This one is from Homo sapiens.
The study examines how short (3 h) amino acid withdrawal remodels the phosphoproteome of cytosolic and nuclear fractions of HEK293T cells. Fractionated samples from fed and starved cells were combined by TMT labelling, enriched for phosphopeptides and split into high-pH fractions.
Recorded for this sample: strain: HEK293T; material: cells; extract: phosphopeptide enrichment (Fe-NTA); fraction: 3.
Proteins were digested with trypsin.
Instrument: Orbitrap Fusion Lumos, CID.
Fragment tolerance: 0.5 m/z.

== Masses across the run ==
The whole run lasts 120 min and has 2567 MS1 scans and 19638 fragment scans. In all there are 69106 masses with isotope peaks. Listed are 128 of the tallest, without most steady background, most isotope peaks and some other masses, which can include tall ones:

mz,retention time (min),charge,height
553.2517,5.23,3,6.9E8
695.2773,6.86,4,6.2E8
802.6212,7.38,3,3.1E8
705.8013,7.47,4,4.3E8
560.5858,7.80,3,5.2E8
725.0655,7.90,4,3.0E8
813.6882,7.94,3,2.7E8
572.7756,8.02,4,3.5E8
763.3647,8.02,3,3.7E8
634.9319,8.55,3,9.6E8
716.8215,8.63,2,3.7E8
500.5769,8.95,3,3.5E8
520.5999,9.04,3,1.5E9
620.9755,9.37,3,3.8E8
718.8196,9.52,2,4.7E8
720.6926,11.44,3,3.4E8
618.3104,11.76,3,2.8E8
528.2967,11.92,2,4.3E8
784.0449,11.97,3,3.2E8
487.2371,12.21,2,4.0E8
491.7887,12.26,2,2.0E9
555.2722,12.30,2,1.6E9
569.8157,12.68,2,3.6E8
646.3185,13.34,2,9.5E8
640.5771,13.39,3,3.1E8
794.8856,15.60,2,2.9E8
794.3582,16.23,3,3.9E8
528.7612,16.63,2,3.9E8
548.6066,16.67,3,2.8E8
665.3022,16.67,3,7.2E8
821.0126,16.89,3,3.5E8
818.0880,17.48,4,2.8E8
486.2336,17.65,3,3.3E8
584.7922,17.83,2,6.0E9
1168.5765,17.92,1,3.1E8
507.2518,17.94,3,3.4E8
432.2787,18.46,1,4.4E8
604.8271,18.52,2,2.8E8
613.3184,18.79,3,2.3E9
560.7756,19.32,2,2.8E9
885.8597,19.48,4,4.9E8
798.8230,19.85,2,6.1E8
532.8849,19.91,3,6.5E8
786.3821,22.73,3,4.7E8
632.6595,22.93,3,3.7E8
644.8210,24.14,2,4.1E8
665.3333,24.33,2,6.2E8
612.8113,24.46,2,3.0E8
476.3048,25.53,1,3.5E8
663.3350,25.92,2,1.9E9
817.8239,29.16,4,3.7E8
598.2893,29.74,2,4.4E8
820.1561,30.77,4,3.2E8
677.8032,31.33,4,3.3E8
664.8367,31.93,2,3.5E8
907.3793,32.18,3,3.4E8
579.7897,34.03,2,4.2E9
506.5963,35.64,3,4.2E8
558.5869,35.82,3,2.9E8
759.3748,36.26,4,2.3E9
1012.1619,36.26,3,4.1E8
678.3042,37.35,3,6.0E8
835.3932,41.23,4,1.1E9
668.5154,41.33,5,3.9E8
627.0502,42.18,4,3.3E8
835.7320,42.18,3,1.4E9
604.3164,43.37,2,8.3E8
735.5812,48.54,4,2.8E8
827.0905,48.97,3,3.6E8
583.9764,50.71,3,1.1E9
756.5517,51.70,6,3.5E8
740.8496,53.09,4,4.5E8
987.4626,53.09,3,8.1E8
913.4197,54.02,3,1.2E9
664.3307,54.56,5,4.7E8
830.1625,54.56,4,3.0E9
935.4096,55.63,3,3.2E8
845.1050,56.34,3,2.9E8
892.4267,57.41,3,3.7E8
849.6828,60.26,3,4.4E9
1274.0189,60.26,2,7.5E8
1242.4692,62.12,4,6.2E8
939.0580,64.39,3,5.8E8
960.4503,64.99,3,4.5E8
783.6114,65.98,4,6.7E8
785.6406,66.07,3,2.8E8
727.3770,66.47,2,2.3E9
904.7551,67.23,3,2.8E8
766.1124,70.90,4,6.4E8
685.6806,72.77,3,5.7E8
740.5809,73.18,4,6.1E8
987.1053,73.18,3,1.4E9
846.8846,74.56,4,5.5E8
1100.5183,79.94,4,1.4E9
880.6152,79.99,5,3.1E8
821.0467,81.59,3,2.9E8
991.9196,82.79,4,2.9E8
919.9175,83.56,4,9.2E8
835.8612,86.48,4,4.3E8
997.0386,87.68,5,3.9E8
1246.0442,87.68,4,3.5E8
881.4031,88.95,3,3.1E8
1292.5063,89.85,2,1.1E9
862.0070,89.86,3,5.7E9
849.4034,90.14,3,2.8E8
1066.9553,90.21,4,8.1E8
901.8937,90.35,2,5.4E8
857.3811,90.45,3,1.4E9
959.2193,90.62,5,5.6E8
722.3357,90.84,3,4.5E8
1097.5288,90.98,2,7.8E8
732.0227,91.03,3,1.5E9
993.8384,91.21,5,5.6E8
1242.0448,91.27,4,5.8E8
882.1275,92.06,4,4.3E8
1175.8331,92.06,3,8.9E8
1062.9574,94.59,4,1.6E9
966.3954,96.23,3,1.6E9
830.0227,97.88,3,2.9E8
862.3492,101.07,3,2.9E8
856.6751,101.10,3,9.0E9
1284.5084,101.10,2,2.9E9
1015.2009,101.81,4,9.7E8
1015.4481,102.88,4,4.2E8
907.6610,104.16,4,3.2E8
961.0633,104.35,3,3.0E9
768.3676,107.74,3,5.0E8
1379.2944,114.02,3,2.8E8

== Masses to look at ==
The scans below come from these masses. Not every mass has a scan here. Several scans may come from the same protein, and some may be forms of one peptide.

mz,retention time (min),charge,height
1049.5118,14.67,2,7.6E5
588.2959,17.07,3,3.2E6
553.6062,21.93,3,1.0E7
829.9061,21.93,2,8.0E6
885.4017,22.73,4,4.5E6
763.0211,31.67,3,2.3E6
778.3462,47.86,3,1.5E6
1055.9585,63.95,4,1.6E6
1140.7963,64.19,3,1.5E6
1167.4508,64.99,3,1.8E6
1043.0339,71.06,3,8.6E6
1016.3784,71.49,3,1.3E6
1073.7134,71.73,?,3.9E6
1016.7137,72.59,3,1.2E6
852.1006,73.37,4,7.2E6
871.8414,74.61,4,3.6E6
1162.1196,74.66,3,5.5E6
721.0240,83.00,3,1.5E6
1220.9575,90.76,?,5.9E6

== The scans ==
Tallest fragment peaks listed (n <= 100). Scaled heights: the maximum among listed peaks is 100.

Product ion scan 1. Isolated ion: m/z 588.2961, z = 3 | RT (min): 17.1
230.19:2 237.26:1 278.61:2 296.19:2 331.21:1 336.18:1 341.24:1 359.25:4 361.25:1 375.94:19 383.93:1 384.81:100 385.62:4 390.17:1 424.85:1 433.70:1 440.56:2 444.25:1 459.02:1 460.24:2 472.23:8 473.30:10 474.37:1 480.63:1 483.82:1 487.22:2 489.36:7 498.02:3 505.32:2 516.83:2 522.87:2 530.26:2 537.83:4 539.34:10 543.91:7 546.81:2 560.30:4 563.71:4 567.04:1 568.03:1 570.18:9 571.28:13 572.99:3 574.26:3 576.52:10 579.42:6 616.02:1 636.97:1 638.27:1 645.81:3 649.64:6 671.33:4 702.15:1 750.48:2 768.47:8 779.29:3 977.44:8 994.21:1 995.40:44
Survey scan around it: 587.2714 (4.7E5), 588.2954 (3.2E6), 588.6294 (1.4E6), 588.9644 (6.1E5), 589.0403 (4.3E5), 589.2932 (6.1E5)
Best match: [TMT6plex]-GNS[Phospho]PNSEPPTPK[TMT6plex]
Match confidence: very strong
From: Protein PRRC2A (PRRC2A, P48634)
Peak labels: 473.30 y2 +PK[TMT6plex], 574.26 y3 +T, 671.33 y4 +P, 768.47 y5 +P, 779.29 b5, 995.40 b7 +SE, 359.25 y1-17, 489.36 b7-18^2, 537.83 b8-18^2, 384.81 b6-98^2 or y5^2, 474.37 y2 isotope

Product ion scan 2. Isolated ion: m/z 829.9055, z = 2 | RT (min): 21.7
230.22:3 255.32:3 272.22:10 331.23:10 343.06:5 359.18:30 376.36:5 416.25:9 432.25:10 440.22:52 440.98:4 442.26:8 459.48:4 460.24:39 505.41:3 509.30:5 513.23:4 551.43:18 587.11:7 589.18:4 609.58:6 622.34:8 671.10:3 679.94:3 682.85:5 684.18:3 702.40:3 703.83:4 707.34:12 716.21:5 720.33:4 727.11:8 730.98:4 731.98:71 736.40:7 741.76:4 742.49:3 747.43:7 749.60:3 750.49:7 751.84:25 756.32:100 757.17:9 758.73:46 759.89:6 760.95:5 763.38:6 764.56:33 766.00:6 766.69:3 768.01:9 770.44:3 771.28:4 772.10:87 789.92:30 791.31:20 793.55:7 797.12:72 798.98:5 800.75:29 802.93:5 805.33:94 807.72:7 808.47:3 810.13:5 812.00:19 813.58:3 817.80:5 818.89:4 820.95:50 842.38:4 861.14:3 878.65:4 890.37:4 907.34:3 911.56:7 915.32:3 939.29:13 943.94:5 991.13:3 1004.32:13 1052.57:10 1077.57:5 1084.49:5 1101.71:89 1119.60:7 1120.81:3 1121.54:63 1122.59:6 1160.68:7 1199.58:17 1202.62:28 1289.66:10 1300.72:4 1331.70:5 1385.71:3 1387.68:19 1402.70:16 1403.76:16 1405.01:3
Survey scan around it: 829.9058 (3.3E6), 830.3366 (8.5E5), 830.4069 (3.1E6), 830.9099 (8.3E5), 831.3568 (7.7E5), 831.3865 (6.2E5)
Best match: [TMT6plex]-ETPPNGNLS[Phospho]PAPR
Match confidence: very strong
From: Protein PRRC2A (PRRC2A, P48634)
Peak labels: 272.22 y2 +PR, 343.06 y3 +A, 440.22 y4 +P, 720.33 y6 +LS[Phospho], 1199.58 y11, 1300.72 y12 +T, 359.18 b1 +[TMT6plex]-E, 460.24 b2 +T, 1052.57 b8, 1387.68 b11 +S[Phospho]PA, 509.30 y5-98, 589.18 y5-18, 622.34 y6-98, 702.40 y6-18, 736.40 y7-98, 793.55 y8-98, 1084.49 y10-18, 551.43 y11-98^2, 1202.62 y12-98, 442.26 b2-18, 750.49 b5-18, 808.47 b6-17, 1121.54 b9-98, 1289.66 b11-98, 331.23 a1, 432.25 a2, 820.95 precursor-18^2, 1122.59 b9-98 isotope

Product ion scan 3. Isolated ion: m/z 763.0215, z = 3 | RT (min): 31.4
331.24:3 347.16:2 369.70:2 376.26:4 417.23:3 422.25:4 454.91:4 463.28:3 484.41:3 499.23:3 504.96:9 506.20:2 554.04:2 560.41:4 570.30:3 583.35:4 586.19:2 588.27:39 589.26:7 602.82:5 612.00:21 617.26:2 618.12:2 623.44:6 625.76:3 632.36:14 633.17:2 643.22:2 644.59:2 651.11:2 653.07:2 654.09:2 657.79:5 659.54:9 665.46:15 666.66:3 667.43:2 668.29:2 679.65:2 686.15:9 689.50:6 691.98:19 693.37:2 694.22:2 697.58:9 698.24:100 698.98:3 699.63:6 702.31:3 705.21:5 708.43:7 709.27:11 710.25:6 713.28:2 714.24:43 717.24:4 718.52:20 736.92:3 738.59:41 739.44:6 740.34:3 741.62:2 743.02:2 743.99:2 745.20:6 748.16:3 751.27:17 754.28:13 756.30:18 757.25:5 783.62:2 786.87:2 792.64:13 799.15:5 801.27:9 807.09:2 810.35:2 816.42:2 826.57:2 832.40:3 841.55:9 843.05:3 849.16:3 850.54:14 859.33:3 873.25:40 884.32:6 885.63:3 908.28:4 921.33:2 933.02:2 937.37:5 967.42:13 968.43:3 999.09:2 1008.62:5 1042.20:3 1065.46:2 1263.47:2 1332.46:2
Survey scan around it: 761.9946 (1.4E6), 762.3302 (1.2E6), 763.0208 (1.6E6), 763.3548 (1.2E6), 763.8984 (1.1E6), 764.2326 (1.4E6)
Best match: [TMT6plex]-TPASGLQT[Phospho]PTST[Phospho]PAPGSATR
Match confidence: moderate
Other contenders: [TMT6plex]-TPASGLQT[Phospho]PTS[Phospho]TPAPGSATR (very weak); [TMT6plex]-TPAS[Phospho]GLQTPTST[Phospho]PAPGSATR (very weak)
The peaks do not settle the modification site.
From: Splicing factor ESS-2 homolog (ESS2, Q96DF8)
Peak labels (best match): 347.16 y3 +ATR, 588.27 y6 +PGS, 659.54 y7 +A, 937.37 y9 +T[Phospho]P, 612.00 y12^2 +PTS, 702.31 y13^2 +T[Phospho], 331.24 b1 +[TMT6plex]-T, 499.23 b3 +PA, 884.32 b7, 1065.46 b8 +T[Phospho], 1263.47 b10 +PT, 632.36 b10^2, 850.54 b14^2, 967.42 b8-98, 801.27 b14-98^2, 841.55 b14-18^2, 756.30 y8 or b6, 589.26 y6 isotope, 968.43 b8-98 isotope

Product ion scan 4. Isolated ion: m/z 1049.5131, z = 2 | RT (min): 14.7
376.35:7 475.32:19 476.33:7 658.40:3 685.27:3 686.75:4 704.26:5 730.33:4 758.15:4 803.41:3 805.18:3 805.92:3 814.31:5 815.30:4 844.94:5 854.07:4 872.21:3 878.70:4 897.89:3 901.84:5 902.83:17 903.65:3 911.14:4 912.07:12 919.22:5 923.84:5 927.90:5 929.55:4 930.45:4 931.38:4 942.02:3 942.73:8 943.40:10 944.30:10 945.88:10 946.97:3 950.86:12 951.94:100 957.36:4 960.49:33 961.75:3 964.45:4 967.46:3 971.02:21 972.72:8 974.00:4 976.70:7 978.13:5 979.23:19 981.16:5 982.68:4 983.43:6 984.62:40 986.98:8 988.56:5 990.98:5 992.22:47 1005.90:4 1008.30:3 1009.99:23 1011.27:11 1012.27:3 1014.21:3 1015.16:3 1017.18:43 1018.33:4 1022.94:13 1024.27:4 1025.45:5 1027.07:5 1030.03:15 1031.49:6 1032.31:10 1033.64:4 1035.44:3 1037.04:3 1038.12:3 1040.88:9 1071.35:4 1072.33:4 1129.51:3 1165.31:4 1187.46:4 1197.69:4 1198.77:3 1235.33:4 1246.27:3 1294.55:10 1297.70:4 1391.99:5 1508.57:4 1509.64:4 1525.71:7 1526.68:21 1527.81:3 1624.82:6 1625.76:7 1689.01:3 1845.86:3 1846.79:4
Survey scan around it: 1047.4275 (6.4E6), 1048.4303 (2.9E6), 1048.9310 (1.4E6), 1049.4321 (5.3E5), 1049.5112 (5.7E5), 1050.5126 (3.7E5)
Best match: [TMT6plex]-AQQQEEQGS[Phospho]VNDVK[TMT6plex]
Match confidence: strong
From: Ribosomal biogenesis protein LAS1L (LAS1L, Q9Y4W2)
Peak labels: 376.35 y1 +K[TMT6plex], 475.32 y2 +V, 704.26 y4 +ND, 803.41 y5 +V, 685.27 b4, 814.31 b5 +E, 943.40 b6 +E, 1508.57 b11, 929.55 y7-98, 1197.69 b9-98, 1525.71 b12-98, 1624.82 b13-98, 476.33 y2 isotope, 1198.77 b9-98 isotope, 1509.64 b11 isotope, 1625.76 b13-98 isotope

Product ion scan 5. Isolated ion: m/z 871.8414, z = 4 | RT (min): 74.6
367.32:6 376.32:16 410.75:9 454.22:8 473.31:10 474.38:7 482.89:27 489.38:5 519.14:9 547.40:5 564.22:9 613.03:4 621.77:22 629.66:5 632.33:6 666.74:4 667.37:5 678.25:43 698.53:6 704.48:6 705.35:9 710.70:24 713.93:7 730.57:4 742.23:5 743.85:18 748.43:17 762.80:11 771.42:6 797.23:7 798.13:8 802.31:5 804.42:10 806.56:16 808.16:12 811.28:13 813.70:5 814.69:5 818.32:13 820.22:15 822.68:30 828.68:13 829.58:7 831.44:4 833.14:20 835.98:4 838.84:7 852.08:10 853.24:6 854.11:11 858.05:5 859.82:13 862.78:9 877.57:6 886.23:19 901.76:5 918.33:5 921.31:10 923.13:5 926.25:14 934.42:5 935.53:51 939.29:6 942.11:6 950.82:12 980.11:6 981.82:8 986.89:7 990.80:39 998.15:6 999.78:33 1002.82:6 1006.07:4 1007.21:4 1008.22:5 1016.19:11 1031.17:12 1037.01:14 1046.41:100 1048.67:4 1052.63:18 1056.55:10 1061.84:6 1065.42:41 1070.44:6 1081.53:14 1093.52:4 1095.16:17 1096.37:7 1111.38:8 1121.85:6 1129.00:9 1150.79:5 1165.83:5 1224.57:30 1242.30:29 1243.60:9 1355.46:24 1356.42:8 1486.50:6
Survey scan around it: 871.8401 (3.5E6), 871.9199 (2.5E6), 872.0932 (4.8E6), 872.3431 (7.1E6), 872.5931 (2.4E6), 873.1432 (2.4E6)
Best match: [TMT6plex]-DS[Phospho]GS[Phospho]DEDFLMEDDDDS[Phospho]DYGSSK[TMT6plex]K[TMT6plex]
Match confidence: moderate
Other contenders: [TMT6plex]-DS[Phospho]GS[Phospho]DEDFLMEDDDDSDYGS[Phospho]SK[TMT6plex]K[TMT6plex] (very weak); [TMT6plex]-DS[Phospho]GS[Phospho]DEDFLMEDDDDSDYGSS[Phospho]K[TMT6plex]K[TMT6plex] (very weak)
The peaks do not settle the modification site.
From: Nuclear ubiquitous casein and cyclin-dependent kinase substrate 1 (NUCKS1, Q9H1E3)
Peak labels (best match): 376.32 y1 +K[TMT6plex], 410.75 y3^2 +SK[TMT6plex], 454.22 y4^2 +S, 482.89 y5^2 +G, 564.22 y6^2 +Y, 705.35 y8^2 +S[Phospho]D, 762.80 y9^2 +D, 935.53 y12^2 +DDD, 999.78 y13^2 +E, 1065.42 y14^2 +M, 710.70 y14^3, 748.43 y15^3 +L, 980.11 b6, 1095.16 b7 +D, 1242.30 b8 +F, 1355.46 b9 +L, 1486.50 b10 +M, 743.85 b10^2, 808.16 b11^2 +E, 1224.57 y7-18, 713.93 y9-98^2, 771.42 y10-98^2, 950.82 y13-98^2, 990.80 y13-18^2, 1056.55 y14-18^2, 833.14 b5-18, 621.77 y7^2 or b8^2, 678.25 b9^2 or y14-98^3, 820.22 y10^2 or y3, 1356.42 b9 isotope

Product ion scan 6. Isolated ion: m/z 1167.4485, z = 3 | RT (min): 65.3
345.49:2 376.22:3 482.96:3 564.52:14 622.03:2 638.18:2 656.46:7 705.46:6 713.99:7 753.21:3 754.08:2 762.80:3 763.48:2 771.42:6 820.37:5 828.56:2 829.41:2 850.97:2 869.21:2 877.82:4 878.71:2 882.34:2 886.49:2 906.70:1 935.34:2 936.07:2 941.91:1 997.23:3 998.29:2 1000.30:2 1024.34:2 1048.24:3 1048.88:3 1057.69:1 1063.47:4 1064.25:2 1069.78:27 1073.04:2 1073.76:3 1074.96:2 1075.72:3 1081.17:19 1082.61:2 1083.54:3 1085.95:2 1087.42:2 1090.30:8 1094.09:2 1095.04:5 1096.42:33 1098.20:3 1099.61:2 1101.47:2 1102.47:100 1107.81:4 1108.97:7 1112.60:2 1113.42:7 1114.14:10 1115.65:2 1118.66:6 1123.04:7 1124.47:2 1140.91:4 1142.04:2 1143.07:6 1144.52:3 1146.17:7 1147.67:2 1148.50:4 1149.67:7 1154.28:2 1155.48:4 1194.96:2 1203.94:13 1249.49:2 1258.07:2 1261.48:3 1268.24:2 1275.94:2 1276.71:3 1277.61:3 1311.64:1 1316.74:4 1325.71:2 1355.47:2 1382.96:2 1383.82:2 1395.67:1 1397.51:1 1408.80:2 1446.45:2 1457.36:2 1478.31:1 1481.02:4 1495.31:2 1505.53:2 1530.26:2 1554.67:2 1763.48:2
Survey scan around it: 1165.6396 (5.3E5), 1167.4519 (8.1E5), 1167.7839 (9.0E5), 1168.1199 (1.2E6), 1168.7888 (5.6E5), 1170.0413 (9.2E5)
Best match: [TMT6plex]-DS[Phospho]GS[Phospho]DEDFLM[Oxidation]EDDDDS[Phospho]DYGSSK[TMT6plex]K[TMT6plex]
Match confidence: moderate
Other contenders: [TMT6plex]-DS[Phospho]GS[Phospho]DEDFLM[Oxidation]EDDDDSDYGSS[Phospho]K[TMT6plex]K[TMT6plex] (very weak); [TMT6plex]-DS[Phospho]GS[Phospho]DEDFLM[Oxidation]EDDDDSDYGS[Phospho]SK[TMT6plex]K[TMT6plex] (very weak)
The peaks do not settle the modification site.
From: Nuclear ubiquitous casein and cyclin-dependent kinase substrate 1 (NUCKS1, Q9H1E3)
Peak labels (best match): 376.22 y1 +K[TMT6plex], 482.96 y5^2, 564.52 y6^2 +Y, 705.46 y8^2 +S[Phospho]D, 877.82 y11^2 +DDD, 1203.94 y16^2, 1325.71 y18^2 +ED, 656.46 y8-98^2, 713.99 y9-98^2, 771.42 y10-98^2, 886.49 y12-98^2, 1276.71 y18-98^2, 753.21 b5-98, 1144.52 b8-98, 1081.17 y15-98^2 or b16-98^2, 754.08 b5-98 isotope

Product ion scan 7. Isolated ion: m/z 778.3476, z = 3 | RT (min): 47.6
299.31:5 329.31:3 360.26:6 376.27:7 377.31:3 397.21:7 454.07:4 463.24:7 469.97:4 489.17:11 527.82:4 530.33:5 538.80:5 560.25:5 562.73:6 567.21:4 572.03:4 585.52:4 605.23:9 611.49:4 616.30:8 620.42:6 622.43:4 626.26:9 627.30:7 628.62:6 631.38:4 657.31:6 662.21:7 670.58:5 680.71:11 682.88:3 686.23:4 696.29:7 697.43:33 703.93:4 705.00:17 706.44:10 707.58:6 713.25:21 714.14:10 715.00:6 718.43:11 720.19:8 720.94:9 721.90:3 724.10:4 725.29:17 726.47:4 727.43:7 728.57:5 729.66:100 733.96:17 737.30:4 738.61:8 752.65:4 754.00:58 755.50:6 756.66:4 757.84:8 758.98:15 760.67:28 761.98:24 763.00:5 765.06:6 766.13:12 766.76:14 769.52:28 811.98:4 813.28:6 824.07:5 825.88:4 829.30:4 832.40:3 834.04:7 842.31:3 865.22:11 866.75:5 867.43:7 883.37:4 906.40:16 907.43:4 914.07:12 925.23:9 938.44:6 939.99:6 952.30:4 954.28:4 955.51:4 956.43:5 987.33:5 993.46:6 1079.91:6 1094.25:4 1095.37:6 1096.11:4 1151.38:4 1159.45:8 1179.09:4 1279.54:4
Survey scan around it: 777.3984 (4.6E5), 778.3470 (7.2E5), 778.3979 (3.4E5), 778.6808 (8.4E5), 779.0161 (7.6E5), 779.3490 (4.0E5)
Best match: [TMT6plex]-M[Oxidation]EVGPFSTGQES[Phospho]PTAENAR
Match confidence: moderate
Other contenders: [TMT6plex]-M[Oxidation]EVGPFSTGQESPT[Phospho]AENAR (very weak)
The peaks do not settle the modification site.
From: Ribosomal biogenesis protein LAS1L (LAS1L, Q9Y4W2)
Peak labels (best match): 489.17 y4, 560.25 y5 +A, 925.23 y8 +S[Phospho]PT, 605.23 b3 +[TMT6plex]-M[Oxidation]EV, 906.40 b6 +GPF, 993.46 b7 +S, 1279.54 b10 +TGQ, 705.00 b11^2 +E, 956.43 y9-98, 865.22 y16^2 or y17-98^2, 914.07 b15-18^2 or y17^2, 907.43 b6 isotope

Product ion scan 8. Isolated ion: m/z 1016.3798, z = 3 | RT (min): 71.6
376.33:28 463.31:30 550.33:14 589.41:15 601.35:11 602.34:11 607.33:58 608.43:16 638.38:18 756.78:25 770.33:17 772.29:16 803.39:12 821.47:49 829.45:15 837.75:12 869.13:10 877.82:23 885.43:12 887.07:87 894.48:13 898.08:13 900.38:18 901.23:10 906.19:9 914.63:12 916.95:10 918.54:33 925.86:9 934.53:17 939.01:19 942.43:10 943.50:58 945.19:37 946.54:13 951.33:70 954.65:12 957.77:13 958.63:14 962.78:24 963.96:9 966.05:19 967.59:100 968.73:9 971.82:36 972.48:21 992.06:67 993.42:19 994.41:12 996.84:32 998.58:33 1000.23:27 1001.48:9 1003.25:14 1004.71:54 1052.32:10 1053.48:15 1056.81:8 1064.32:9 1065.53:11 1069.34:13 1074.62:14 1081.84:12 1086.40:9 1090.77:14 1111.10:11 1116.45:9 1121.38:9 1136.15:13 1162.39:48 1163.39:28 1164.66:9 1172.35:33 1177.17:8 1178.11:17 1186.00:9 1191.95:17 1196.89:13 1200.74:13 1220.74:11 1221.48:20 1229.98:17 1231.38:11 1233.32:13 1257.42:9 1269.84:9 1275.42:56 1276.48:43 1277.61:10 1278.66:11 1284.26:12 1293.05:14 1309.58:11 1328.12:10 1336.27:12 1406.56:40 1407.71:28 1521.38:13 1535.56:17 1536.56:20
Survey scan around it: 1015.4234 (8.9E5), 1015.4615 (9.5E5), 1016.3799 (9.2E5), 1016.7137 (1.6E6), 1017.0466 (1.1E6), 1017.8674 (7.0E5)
Best match: [TMT6plex]-DSGS[Phospho]DEDFLMEDDDDS[Phospho]DYGSSK[TMT6plex]
Match confidence: weak
Other contenders: [TMT6plex]-DS[Phospho]GSDEDFLMEDDDDS[Phospho]DYGSSK[TMT6plex] (weak)
The peaks do not settle the modification site.
From: Nuclear ubiquitous casein and cyclin-dependent kinase substrate 1 (NUCKS1, Q9H1E3)
Peak labels (best match): 376.33 y1 +K[TMT6plex], 463.31 y2 +S, 550.33 y3 +S, 607.33 y4 +G, 770.33 y5 +Y, 885.43 y6 +D, 1052.32 y7 +S[Phospho], 756.78 y11^2, 821.47 y12^2 +E, 887.07 y13^2 +M, 943.50 y14^2 +L, 1074.62 y16^2 +DF, 1196.89 y18^2 +DE, 900.38 b6, 1162.39 b8 +DF, 1275.42 b9 +L, 1406.56 b10 +M, 1535.56 b11 +E, 998.58 b15^2, 1081.84 b16^2 +S[Phospho], 1293.05 b20^2, 772.29 y12-98^2, 894.48 y14-98^2, 1172.35 b18-98^2, 608.43 y4 isotope, 901.23 b6 isotope, 1163.39 b8 isotope, 1276.48 b9 isotope, 1407.71 b10 isotope, 1536.56 b11 isotope

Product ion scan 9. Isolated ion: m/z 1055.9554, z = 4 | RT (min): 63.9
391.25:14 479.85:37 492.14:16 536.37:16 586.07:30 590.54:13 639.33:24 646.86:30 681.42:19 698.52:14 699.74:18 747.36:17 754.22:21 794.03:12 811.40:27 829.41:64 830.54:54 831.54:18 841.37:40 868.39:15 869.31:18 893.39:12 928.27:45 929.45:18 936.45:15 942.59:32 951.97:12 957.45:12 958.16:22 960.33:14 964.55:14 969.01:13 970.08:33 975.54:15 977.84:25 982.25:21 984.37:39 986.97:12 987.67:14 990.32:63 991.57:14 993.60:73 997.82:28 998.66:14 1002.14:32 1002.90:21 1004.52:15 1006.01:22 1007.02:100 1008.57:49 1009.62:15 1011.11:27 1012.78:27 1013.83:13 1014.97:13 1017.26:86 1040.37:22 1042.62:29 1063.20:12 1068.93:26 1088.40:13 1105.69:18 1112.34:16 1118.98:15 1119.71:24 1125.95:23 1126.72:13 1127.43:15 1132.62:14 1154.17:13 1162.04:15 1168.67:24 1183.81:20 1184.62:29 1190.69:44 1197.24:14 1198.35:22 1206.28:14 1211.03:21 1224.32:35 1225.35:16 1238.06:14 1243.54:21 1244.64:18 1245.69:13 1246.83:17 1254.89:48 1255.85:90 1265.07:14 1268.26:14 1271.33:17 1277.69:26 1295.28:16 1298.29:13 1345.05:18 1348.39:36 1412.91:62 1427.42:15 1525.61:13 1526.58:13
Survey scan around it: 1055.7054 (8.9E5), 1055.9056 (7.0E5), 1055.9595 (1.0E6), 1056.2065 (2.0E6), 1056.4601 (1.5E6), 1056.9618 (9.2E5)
Best match: [TMT6plex]-AAAK[TMT6plex]S[Phospho]PDLSNQNSDQANEEWETAS[Phospho]ESSDFTSER selected as M+1
Match confidence: weak
Other contenders: [TMT6plex]-AAAK[TMT6plex]S[Phospho]PDLSNQNSDQANEEWETASES[Phospho]SDFTSER selected as M+1 (very weak); [TMT6plex]-AAAK[TMT6plex]S[Phospho]PDLSNQNSDQANEEWET[Phospho]ASESSDFTSER selected as M+1 (very weak); [TMT6plex]-AAAK[TMT6plex]S[Phospho]PDLSNQNSDQANEEWETASESS[Phospho]DFTSER selected as M+1 (very weak)
The peaks do not settle the modification site.
From: Protein PRRC2A (PRRC2A, P48634)
Peak labels (best match): 391.25 y3 +SER, 492.14 y4 +T, 639.33 y5 +F, 754.22 y6 +D, 841.37 y7 +S, 928.27 y8 +S, 1224.32 y10 +S[Phospho]E, 1295.28 y11 +A, 1525.61 y13 +ET, 1042.62 y17^2, 646.86 b8^2, 747.36 b10^2 +SN, 811.40 b11^2 +Q, 868.39 b12^2 +N, 1125.95 b17^2, 1190.69 b18^2 +E, 1254.89 b19^2 +E, 1348.39 b20^2 +W, 1412.91 b21^2 +E, 1040.37 y9-17, 1427.42 y13-98, 936.45 y16-98^2, 993.60 y17-98^2, 984.37 b15-98^2, 1068.93 b16^2 or y18-18^2, 1206.28 b19-98^2 or y10-18, 929.45 y8 isotope, 1225.35 y10 isotope, 1526.58 y13 isotope

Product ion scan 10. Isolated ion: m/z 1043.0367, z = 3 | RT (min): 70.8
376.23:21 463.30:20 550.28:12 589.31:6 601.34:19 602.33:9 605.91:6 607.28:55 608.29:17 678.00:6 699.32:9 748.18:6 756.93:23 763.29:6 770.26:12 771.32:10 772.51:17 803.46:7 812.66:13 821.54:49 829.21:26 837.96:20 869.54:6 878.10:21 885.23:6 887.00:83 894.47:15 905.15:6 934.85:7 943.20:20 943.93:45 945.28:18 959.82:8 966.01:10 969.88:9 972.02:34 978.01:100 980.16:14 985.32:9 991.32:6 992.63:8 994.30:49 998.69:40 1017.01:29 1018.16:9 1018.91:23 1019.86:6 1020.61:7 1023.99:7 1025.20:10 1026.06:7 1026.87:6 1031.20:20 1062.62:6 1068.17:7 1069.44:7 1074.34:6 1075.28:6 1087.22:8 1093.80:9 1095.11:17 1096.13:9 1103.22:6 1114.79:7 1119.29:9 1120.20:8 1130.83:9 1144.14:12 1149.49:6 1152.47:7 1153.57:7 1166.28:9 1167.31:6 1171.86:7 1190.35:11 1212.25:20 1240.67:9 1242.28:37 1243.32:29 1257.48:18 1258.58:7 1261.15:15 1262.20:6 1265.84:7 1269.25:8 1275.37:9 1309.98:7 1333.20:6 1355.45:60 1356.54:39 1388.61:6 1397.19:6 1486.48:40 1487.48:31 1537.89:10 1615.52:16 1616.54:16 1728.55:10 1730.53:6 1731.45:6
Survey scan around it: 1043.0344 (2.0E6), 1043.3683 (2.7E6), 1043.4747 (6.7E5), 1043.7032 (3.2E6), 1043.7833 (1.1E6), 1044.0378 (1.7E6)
Best match: no reliable match

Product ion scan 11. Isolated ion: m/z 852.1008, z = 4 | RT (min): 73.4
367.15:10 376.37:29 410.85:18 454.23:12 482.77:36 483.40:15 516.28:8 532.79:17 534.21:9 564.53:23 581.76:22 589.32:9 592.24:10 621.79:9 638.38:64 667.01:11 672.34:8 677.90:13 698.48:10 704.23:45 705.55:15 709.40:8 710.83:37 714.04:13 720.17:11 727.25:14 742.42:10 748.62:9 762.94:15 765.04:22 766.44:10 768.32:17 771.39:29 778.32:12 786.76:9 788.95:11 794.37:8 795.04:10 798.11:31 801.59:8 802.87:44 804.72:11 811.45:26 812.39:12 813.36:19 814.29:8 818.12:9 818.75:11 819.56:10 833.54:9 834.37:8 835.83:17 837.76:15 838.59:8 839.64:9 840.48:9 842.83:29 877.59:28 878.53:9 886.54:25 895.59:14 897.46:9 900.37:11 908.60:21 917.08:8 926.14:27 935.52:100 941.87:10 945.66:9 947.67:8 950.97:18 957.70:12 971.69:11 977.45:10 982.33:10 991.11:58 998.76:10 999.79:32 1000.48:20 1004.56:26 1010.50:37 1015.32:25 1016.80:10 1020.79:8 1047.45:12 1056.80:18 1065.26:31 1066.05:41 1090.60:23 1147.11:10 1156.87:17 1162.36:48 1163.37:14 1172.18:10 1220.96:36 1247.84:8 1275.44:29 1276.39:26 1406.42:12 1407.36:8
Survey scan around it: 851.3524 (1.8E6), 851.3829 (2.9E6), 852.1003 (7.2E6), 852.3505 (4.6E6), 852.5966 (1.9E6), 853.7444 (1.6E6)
Best match: [TMT6plex]-DSGS[Phospho]DEDFLMEDDDDS[Phospho]DYGSSK[TMT6plex]K[TMT6plex] selected as M+1
Match confidence: weak
Other contenders: [TMT6plex]-DS[Phospho]GSDEDFLMEDDDDS[Phospho]DYGSSK[TMT6plex]K[TMT6plex] selected as M+1 (weak)
The peaks do not settle the modification site.
From: Nuclear ubiquitous casein and cyclin-dependent kinase substrate 1 (NUCKS1, Q9H1E3)
Peak labels (best match): 376.37 y1 +K[TMT6plex], 482.77 y5^2, 935.52 y12^2, 999.79 y13^2 +E, 1065.26 y14^2 +M, 710.83 y14^3, 1020.79 y22^3, 900.37 b6, 1015.32 b7 +D, 1162.36 b8 +F, 1275.44 b9 +L, 638.38 b9^2, 1406.42 b10 +M, 768.32 b11^2 +E, 1220.96 b18^2, 886.54 y12-98^2, 1090.60 b17-98^2, 771.39 b5 or y10-98^2, 1163.37 b8 isotope, 1276.39 b9 isotope, 1407.36 b10 isotope

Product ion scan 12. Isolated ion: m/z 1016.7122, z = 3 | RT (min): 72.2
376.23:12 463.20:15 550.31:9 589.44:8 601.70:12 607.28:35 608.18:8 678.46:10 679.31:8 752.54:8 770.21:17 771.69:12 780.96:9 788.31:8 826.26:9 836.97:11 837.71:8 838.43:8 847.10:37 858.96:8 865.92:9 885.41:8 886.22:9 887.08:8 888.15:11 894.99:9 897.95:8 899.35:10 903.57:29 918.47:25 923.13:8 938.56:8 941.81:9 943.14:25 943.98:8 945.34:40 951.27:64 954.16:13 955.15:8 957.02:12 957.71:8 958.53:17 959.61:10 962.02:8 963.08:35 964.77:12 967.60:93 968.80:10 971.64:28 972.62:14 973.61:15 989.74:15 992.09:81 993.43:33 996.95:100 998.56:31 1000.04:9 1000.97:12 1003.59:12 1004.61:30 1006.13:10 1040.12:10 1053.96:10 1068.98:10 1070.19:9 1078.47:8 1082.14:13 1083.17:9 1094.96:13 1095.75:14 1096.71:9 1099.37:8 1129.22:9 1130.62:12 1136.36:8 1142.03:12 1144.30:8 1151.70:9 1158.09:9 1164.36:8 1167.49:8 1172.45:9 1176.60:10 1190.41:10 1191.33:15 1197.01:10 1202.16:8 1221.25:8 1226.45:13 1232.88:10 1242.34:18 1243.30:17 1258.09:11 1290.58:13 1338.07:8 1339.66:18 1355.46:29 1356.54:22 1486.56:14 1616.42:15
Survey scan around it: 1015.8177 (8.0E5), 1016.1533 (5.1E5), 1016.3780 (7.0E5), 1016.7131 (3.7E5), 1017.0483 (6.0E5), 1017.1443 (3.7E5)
Best match: [TMT6plex]-DS[Phospho]GS[Phospho]DEDFLMEDDDDSDYGSSK[TMT6plex] selected as M+1
Match confidence: very strong
From: Nuclear ubiquitous casein and cyclin-dependent kinase substrate 1 (NUCKS1, Q9H1E3)
Peak labels: 376.23 y1 +K[TMT6plex], 463.20 y2 +S, 550.31 y3 +S, 607.28 y4 +G, 885.41 y6 +DY, 601.70 y9^2 +DDS, 847.10 y13^2, 903.57 y14^2 +L, 1099.37 y17^2 +EDF, 1242.34 b8, 1355.46 b9 +L, 1486.56 b10 +M, 865.92 b12^2 +ED, 923.13 b13^2 +D, 837.71 y13-18^2, 1144.30 b8-98, 608.18 y4 isotope, 1243.30 b8 isotope, 1356.54 b9 isotope

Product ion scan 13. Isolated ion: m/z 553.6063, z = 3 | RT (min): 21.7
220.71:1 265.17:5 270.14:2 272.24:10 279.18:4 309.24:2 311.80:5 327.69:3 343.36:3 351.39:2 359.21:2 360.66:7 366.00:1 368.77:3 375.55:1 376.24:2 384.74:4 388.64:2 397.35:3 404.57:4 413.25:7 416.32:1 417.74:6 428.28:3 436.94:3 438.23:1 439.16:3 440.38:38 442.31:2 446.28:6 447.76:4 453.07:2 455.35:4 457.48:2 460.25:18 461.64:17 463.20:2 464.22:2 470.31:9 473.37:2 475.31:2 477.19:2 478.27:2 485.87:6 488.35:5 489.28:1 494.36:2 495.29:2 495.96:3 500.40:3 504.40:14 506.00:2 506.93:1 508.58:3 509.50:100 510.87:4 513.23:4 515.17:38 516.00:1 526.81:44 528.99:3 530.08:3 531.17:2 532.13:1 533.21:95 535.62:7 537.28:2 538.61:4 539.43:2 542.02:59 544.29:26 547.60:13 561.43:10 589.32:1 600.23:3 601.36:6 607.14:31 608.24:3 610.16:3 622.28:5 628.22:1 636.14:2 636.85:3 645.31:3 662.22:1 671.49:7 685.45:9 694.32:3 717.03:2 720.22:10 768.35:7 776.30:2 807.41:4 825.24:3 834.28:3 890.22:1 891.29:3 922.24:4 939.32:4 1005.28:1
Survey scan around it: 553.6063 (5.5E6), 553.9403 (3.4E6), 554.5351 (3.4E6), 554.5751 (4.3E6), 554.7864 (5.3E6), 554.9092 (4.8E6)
Same neutral mass as scan 2, in a different charge state and at about the same time. The peaks in common include that scan's b2, y2, y4 and y6.
Best match: [TMT6plex]-ETPPNGNLS[Phospho]PAPR
Match confidence: very strong
From: Protein PRRC2A (PRRC2A, P48634)
Peak labels: 272.24 y2 +PR, 440.38 y4 +PA, 607.14 y5 +S[Phospho], 720.22 y6 +L, 360.66 y6^2, 834.28 y7 +N, 417.74 y7^2, 891.29 y8 +G, 446.28 y8^2, 460.25 b2 +[TMT6plex]-ET, 768.35 b5 +PPN, 939.32 b7 +GN, 470.31 b7^2, 526.81 b8^2 +L, 561.43 b9-98^2, 685.45 b11-18^2, 461.64 b7-18^2 or b7-17^2, 547.60 precursor-18^3, 608.24 y5 isotope

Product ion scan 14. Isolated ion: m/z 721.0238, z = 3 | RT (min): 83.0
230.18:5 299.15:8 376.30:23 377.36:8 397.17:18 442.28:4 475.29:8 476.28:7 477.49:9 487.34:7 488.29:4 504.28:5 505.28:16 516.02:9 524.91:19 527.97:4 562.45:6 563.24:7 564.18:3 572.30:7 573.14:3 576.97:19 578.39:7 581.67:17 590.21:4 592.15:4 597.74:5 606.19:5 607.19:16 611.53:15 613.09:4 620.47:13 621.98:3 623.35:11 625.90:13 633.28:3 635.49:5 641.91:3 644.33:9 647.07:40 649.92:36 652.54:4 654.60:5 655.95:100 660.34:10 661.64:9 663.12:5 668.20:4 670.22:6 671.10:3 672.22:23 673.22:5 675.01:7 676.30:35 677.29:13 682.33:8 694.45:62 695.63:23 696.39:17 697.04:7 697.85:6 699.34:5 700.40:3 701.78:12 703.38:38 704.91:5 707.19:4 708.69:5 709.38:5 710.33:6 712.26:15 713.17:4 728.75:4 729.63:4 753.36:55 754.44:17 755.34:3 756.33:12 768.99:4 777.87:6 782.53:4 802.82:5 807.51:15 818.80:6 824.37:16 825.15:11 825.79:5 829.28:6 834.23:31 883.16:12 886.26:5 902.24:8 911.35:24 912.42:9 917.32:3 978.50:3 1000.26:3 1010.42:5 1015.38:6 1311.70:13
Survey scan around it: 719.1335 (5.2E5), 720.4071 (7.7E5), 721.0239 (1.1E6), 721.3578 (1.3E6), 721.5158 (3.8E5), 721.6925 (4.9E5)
Best match: [TMT6plex]-S[Phospho]PIS[Phospho]PELHSAPLTPVAR
Match confidence: very strong
From: KAT8 regulatory NSL complex subunit 1 (KANSL1, Q7Z3B3)
Peak labels: 442.28 y4, 753.36 y7 +PLT, 824.37 y8 +A, 911.35 y9 +S, 524.91 y10^2 +H, 581.67 y11^2 +L, 694.45 y13^2 +PE, 777.87 y14^2 +S[Phospho], 834.23 y15^2 +I, 883.16 y16^2 +P, 397.17 b1 +[TMT6plex]-S[Phospho], 607.19 b3 +PI, 1000.26 b6 +S[Phospho]PE, 625.90 b8^2 +LH, 728.75 y14-98^2, 676.30 b4-98, 902.24 b6-98, 1015.38 b7-98, 576.97 b8-98^2, 620.47 b9-98^2, 660.34 b9-18^2, 655.95 b10-98^2, 677.29 b4-98 isotope, 754.44 y7 isotope, 912.42 y9 isotope

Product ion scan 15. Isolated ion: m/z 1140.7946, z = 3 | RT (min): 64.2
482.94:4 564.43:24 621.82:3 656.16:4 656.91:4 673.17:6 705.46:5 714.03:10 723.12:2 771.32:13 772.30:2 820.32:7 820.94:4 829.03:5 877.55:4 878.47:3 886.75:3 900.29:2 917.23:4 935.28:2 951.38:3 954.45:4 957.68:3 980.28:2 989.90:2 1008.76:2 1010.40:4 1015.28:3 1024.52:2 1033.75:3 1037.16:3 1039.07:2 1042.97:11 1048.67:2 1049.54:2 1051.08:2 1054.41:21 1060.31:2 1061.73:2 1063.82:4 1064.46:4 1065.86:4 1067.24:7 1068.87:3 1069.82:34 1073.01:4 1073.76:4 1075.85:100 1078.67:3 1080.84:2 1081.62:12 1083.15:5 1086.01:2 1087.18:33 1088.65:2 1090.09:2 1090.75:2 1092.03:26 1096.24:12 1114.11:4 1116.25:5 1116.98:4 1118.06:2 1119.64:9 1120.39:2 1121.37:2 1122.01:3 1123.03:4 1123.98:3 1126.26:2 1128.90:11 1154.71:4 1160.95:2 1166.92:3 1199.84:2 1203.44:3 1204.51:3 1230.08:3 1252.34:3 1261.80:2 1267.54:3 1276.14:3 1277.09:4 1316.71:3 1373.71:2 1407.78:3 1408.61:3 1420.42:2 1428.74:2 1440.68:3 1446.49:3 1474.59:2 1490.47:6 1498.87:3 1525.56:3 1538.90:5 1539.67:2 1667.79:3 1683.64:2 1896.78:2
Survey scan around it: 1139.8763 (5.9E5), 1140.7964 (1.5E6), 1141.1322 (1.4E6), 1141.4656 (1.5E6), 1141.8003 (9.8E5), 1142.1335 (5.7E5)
Best match: [TMT6plex]-DSGS[Phospho]DEDFLM[Oxidation]EDDDDS[Phospho]DYGSSK[TMT6plex]K[TMT6plex]
Match confidence: weak
Other contenders: [TMT6plex]-DS[Phospho]GSDEDFLM[Oxidation]EDDDDS[Phospho]DYGSSK[TMT6plex]K[TMT6plex] (weak)
The peaks do not settle the modification site.
From: Nuclear ubiquitous casein and cyclin-dependent kinase substrate 1 (NUCKS1, Q9H1E3)
Peak labels (best match): 564.43 y6^2, 656.16 b4, 771.32 b5 +D, 900.29 b6 +E, 1015.28 b7 +D, 1896.78 b14, 714.03 y9-98^2, 829.03 y11-98^2, 1024.52 y14-98^2, 1154.71 y16-98^2, 1683.64 b13-98, 772.30 b5 isotope

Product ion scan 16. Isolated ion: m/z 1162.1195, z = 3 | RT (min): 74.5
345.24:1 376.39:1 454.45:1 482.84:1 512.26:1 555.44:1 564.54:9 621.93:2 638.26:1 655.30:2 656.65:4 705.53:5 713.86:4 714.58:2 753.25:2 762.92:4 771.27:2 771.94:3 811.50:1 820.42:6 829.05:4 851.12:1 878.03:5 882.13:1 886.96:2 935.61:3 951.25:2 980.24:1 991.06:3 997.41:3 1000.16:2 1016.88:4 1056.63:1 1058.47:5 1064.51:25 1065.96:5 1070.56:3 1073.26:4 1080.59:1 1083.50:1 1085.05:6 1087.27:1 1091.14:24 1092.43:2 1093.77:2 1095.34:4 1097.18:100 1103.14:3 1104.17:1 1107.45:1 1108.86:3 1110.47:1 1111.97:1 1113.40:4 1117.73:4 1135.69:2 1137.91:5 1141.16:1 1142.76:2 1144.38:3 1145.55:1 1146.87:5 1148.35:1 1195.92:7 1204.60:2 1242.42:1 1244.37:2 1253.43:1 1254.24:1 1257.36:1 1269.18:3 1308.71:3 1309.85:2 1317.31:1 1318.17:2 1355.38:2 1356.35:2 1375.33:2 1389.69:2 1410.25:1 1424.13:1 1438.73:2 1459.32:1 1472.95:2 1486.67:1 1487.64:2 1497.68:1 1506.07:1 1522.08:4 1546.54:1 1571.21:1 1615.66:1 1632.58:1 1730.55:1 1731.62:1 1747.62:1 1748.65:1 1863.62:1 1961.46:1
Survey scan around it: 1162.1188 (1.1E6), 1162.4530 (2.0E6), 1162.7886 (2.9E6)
Best match: [TMT6plex]-DS[Phospho]GS[Phospho]DEDFLMEDDDDS[Phospho]DYGSSK[TMT6plex]K[TMT6plex]
Match confidence: moderate
Other contenders: [TMT6plex]-DS[Phospho]GS[Phospho]DEDFLMEDDDDSDYGSS[Phospho]K[TMT6plex]K[TMT6plex] (very weak); [TMT6plex]-DS[Phospho]GS[Phospho]DEDFLMEDDDDSDYGS[Phospho]SK[TMT6plex]K[TMT6plex] (very weak)
The peaks do not settle the modification site.
From: Nuclear ubiquitous casein and cyclin-dependent kinase substrate 1 (NUCKS1, Q9H1E3)
Peak labels (best match): 564.54 y6^2, 705.53 y8^2 +S[Phospho]D, 762.92 y9^2 +D, 878.03 y11^2 +DD, 935.61 y12^2 +D, 1000.16 y13^2 +E, 1195.92 y16^2 +FLM, 1375.33 y19^2 +DED, 1095.34 b7, 1355.38 b9 +FL, 656.65 y8-98^2, 713.86 y9-98^2, 771.27 y10-98^2, 829.05 y11-98^2, 951.25 y13-98^2, 991.06 y13-18^2, 1146.87 y16-98^2, 1308.71 y18-18^2, 753.25 b5-98, 997.41 b7-98, 1144.38 b8-98, 1632.58 b12-98, 1747.62 b13-98, 1145.55 b8-98 isotope, 1356.35 b9 isotope, 1748.65 b13-98 isotope

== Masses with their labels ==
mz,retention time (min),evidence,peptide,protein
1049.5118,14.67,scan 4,[TMT6plex]-AQQQEEQGS[Phospho]VNDVK[TMT6plex],LAS1L
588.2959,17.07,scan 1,[TMT6plex]-GNS[Phospho]PNSEPPTPK[TMT6plex],PRRC2A
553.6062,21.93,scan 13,[TMT6plex]-ETPPNGNLS[Phospho]PAPR,PRRC2A
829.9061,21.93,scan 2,[TMT6plex]-ETPPNGNLS[Phospho]PAPR,PRRC2A
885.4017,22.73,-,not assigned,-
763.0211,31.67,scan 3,[TMT6plex]-TPASGLQT[Phospho]PTST[Phospho]PAPGSATR (site uncertain),ESS2
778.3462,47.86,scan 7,[TMT6plex]-M[Oxidation]EVGPFSTGQES[Phospho]PTAENAR (site uncertain),LAS1L
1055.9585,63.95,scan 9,[TMT6plex]-AAAK[TMT6plex]S[Phospho]PDLSNQNSDQANEEWETAS[Phospho]ESSDFTSER selected as M+1 (site uncertain),PRRC2A
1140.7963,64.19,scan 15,[TMT6plex]-DSGS[Phospho]DEDFLM[Oxidation]EDDDDS[Phospho]DYGSSK[TMT6plex]K[TMT6plex] (site uncertain),NUCKS1
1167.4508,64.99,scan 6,[TMT6plex]-DS[Phospho]GS[Phospho]DEDFLM[Oxidation]EDDDDS[Phospho]DYGSSK[TMT6plex]K[TMT6plex] (site uncertain),NUCKS1
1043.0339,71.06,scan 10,not assigned,-
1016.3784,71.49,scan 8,[TMT6plex]-DSGS[Phospho]DEDFLMEDDDDS[Phospho]DYGSSK[TMT6plex] (site uncertain),NUCKS1
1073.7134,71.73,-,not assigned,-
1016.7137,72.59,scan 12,[TMT6plex]-DS[Phospho]GS[Phospho]DEDFLMEDDDDSDYGSSK[TMT6plex] selected as M+1,NUCKS1
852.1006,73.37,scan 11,[TMT6plex]-DSGS[Phospho]DEDFLMEDDDDS[Phospho]DYGSSK[TMT6plex]K[TMT6plex] selected as M+1 (site uncertain),NUCKS1
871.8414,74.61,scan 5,[TMT6plex]-DS[Phospho]GS[Phospho]DEDFLMEDDDDS[Phospho]DYGSSK[TMT6plex]K[TMT6plex] (site uncertain),NUCKS1
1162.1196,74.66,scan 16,[TMT6plex]-DS[Phospho]GS[Phospho]DEDFLMEDDDDS[Phospho]DYGSSK[TMT6plex]K[TMT6plex] (site uncertain),NUCKS1
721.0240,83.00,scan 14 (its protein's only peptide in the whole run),[TMT6plex]-S[Phospho]PIS[Phospho]PELHSAPLTPVAR,KANSL1 (rests on one peptide)
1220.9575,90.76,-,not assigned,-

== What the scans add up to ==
- Scans 1, 2, 9 and 13: 3 peptides of Protein PRRC2A (PRRC2A, P48634). These scans cover residues 378-389, 996-1008 and 1302-1334 of its 2157 residues.
- Scans 4 and 7: 2 peptides of Ribosomal biogenesis protein LAS1L (LAS1L, Q9Y4W2). These scans cover residues 552-565 and 606-624 of its 734 residues.
- Scans 5, 6, 8, 11, 12, 15 and 16: 2 peptides of Nuclear ubiquitous casein and cyclin-dependent kinase substrate 1 (NUCKS1, Q9H1E3). These scans cover residues 129-151 of its 243 residues.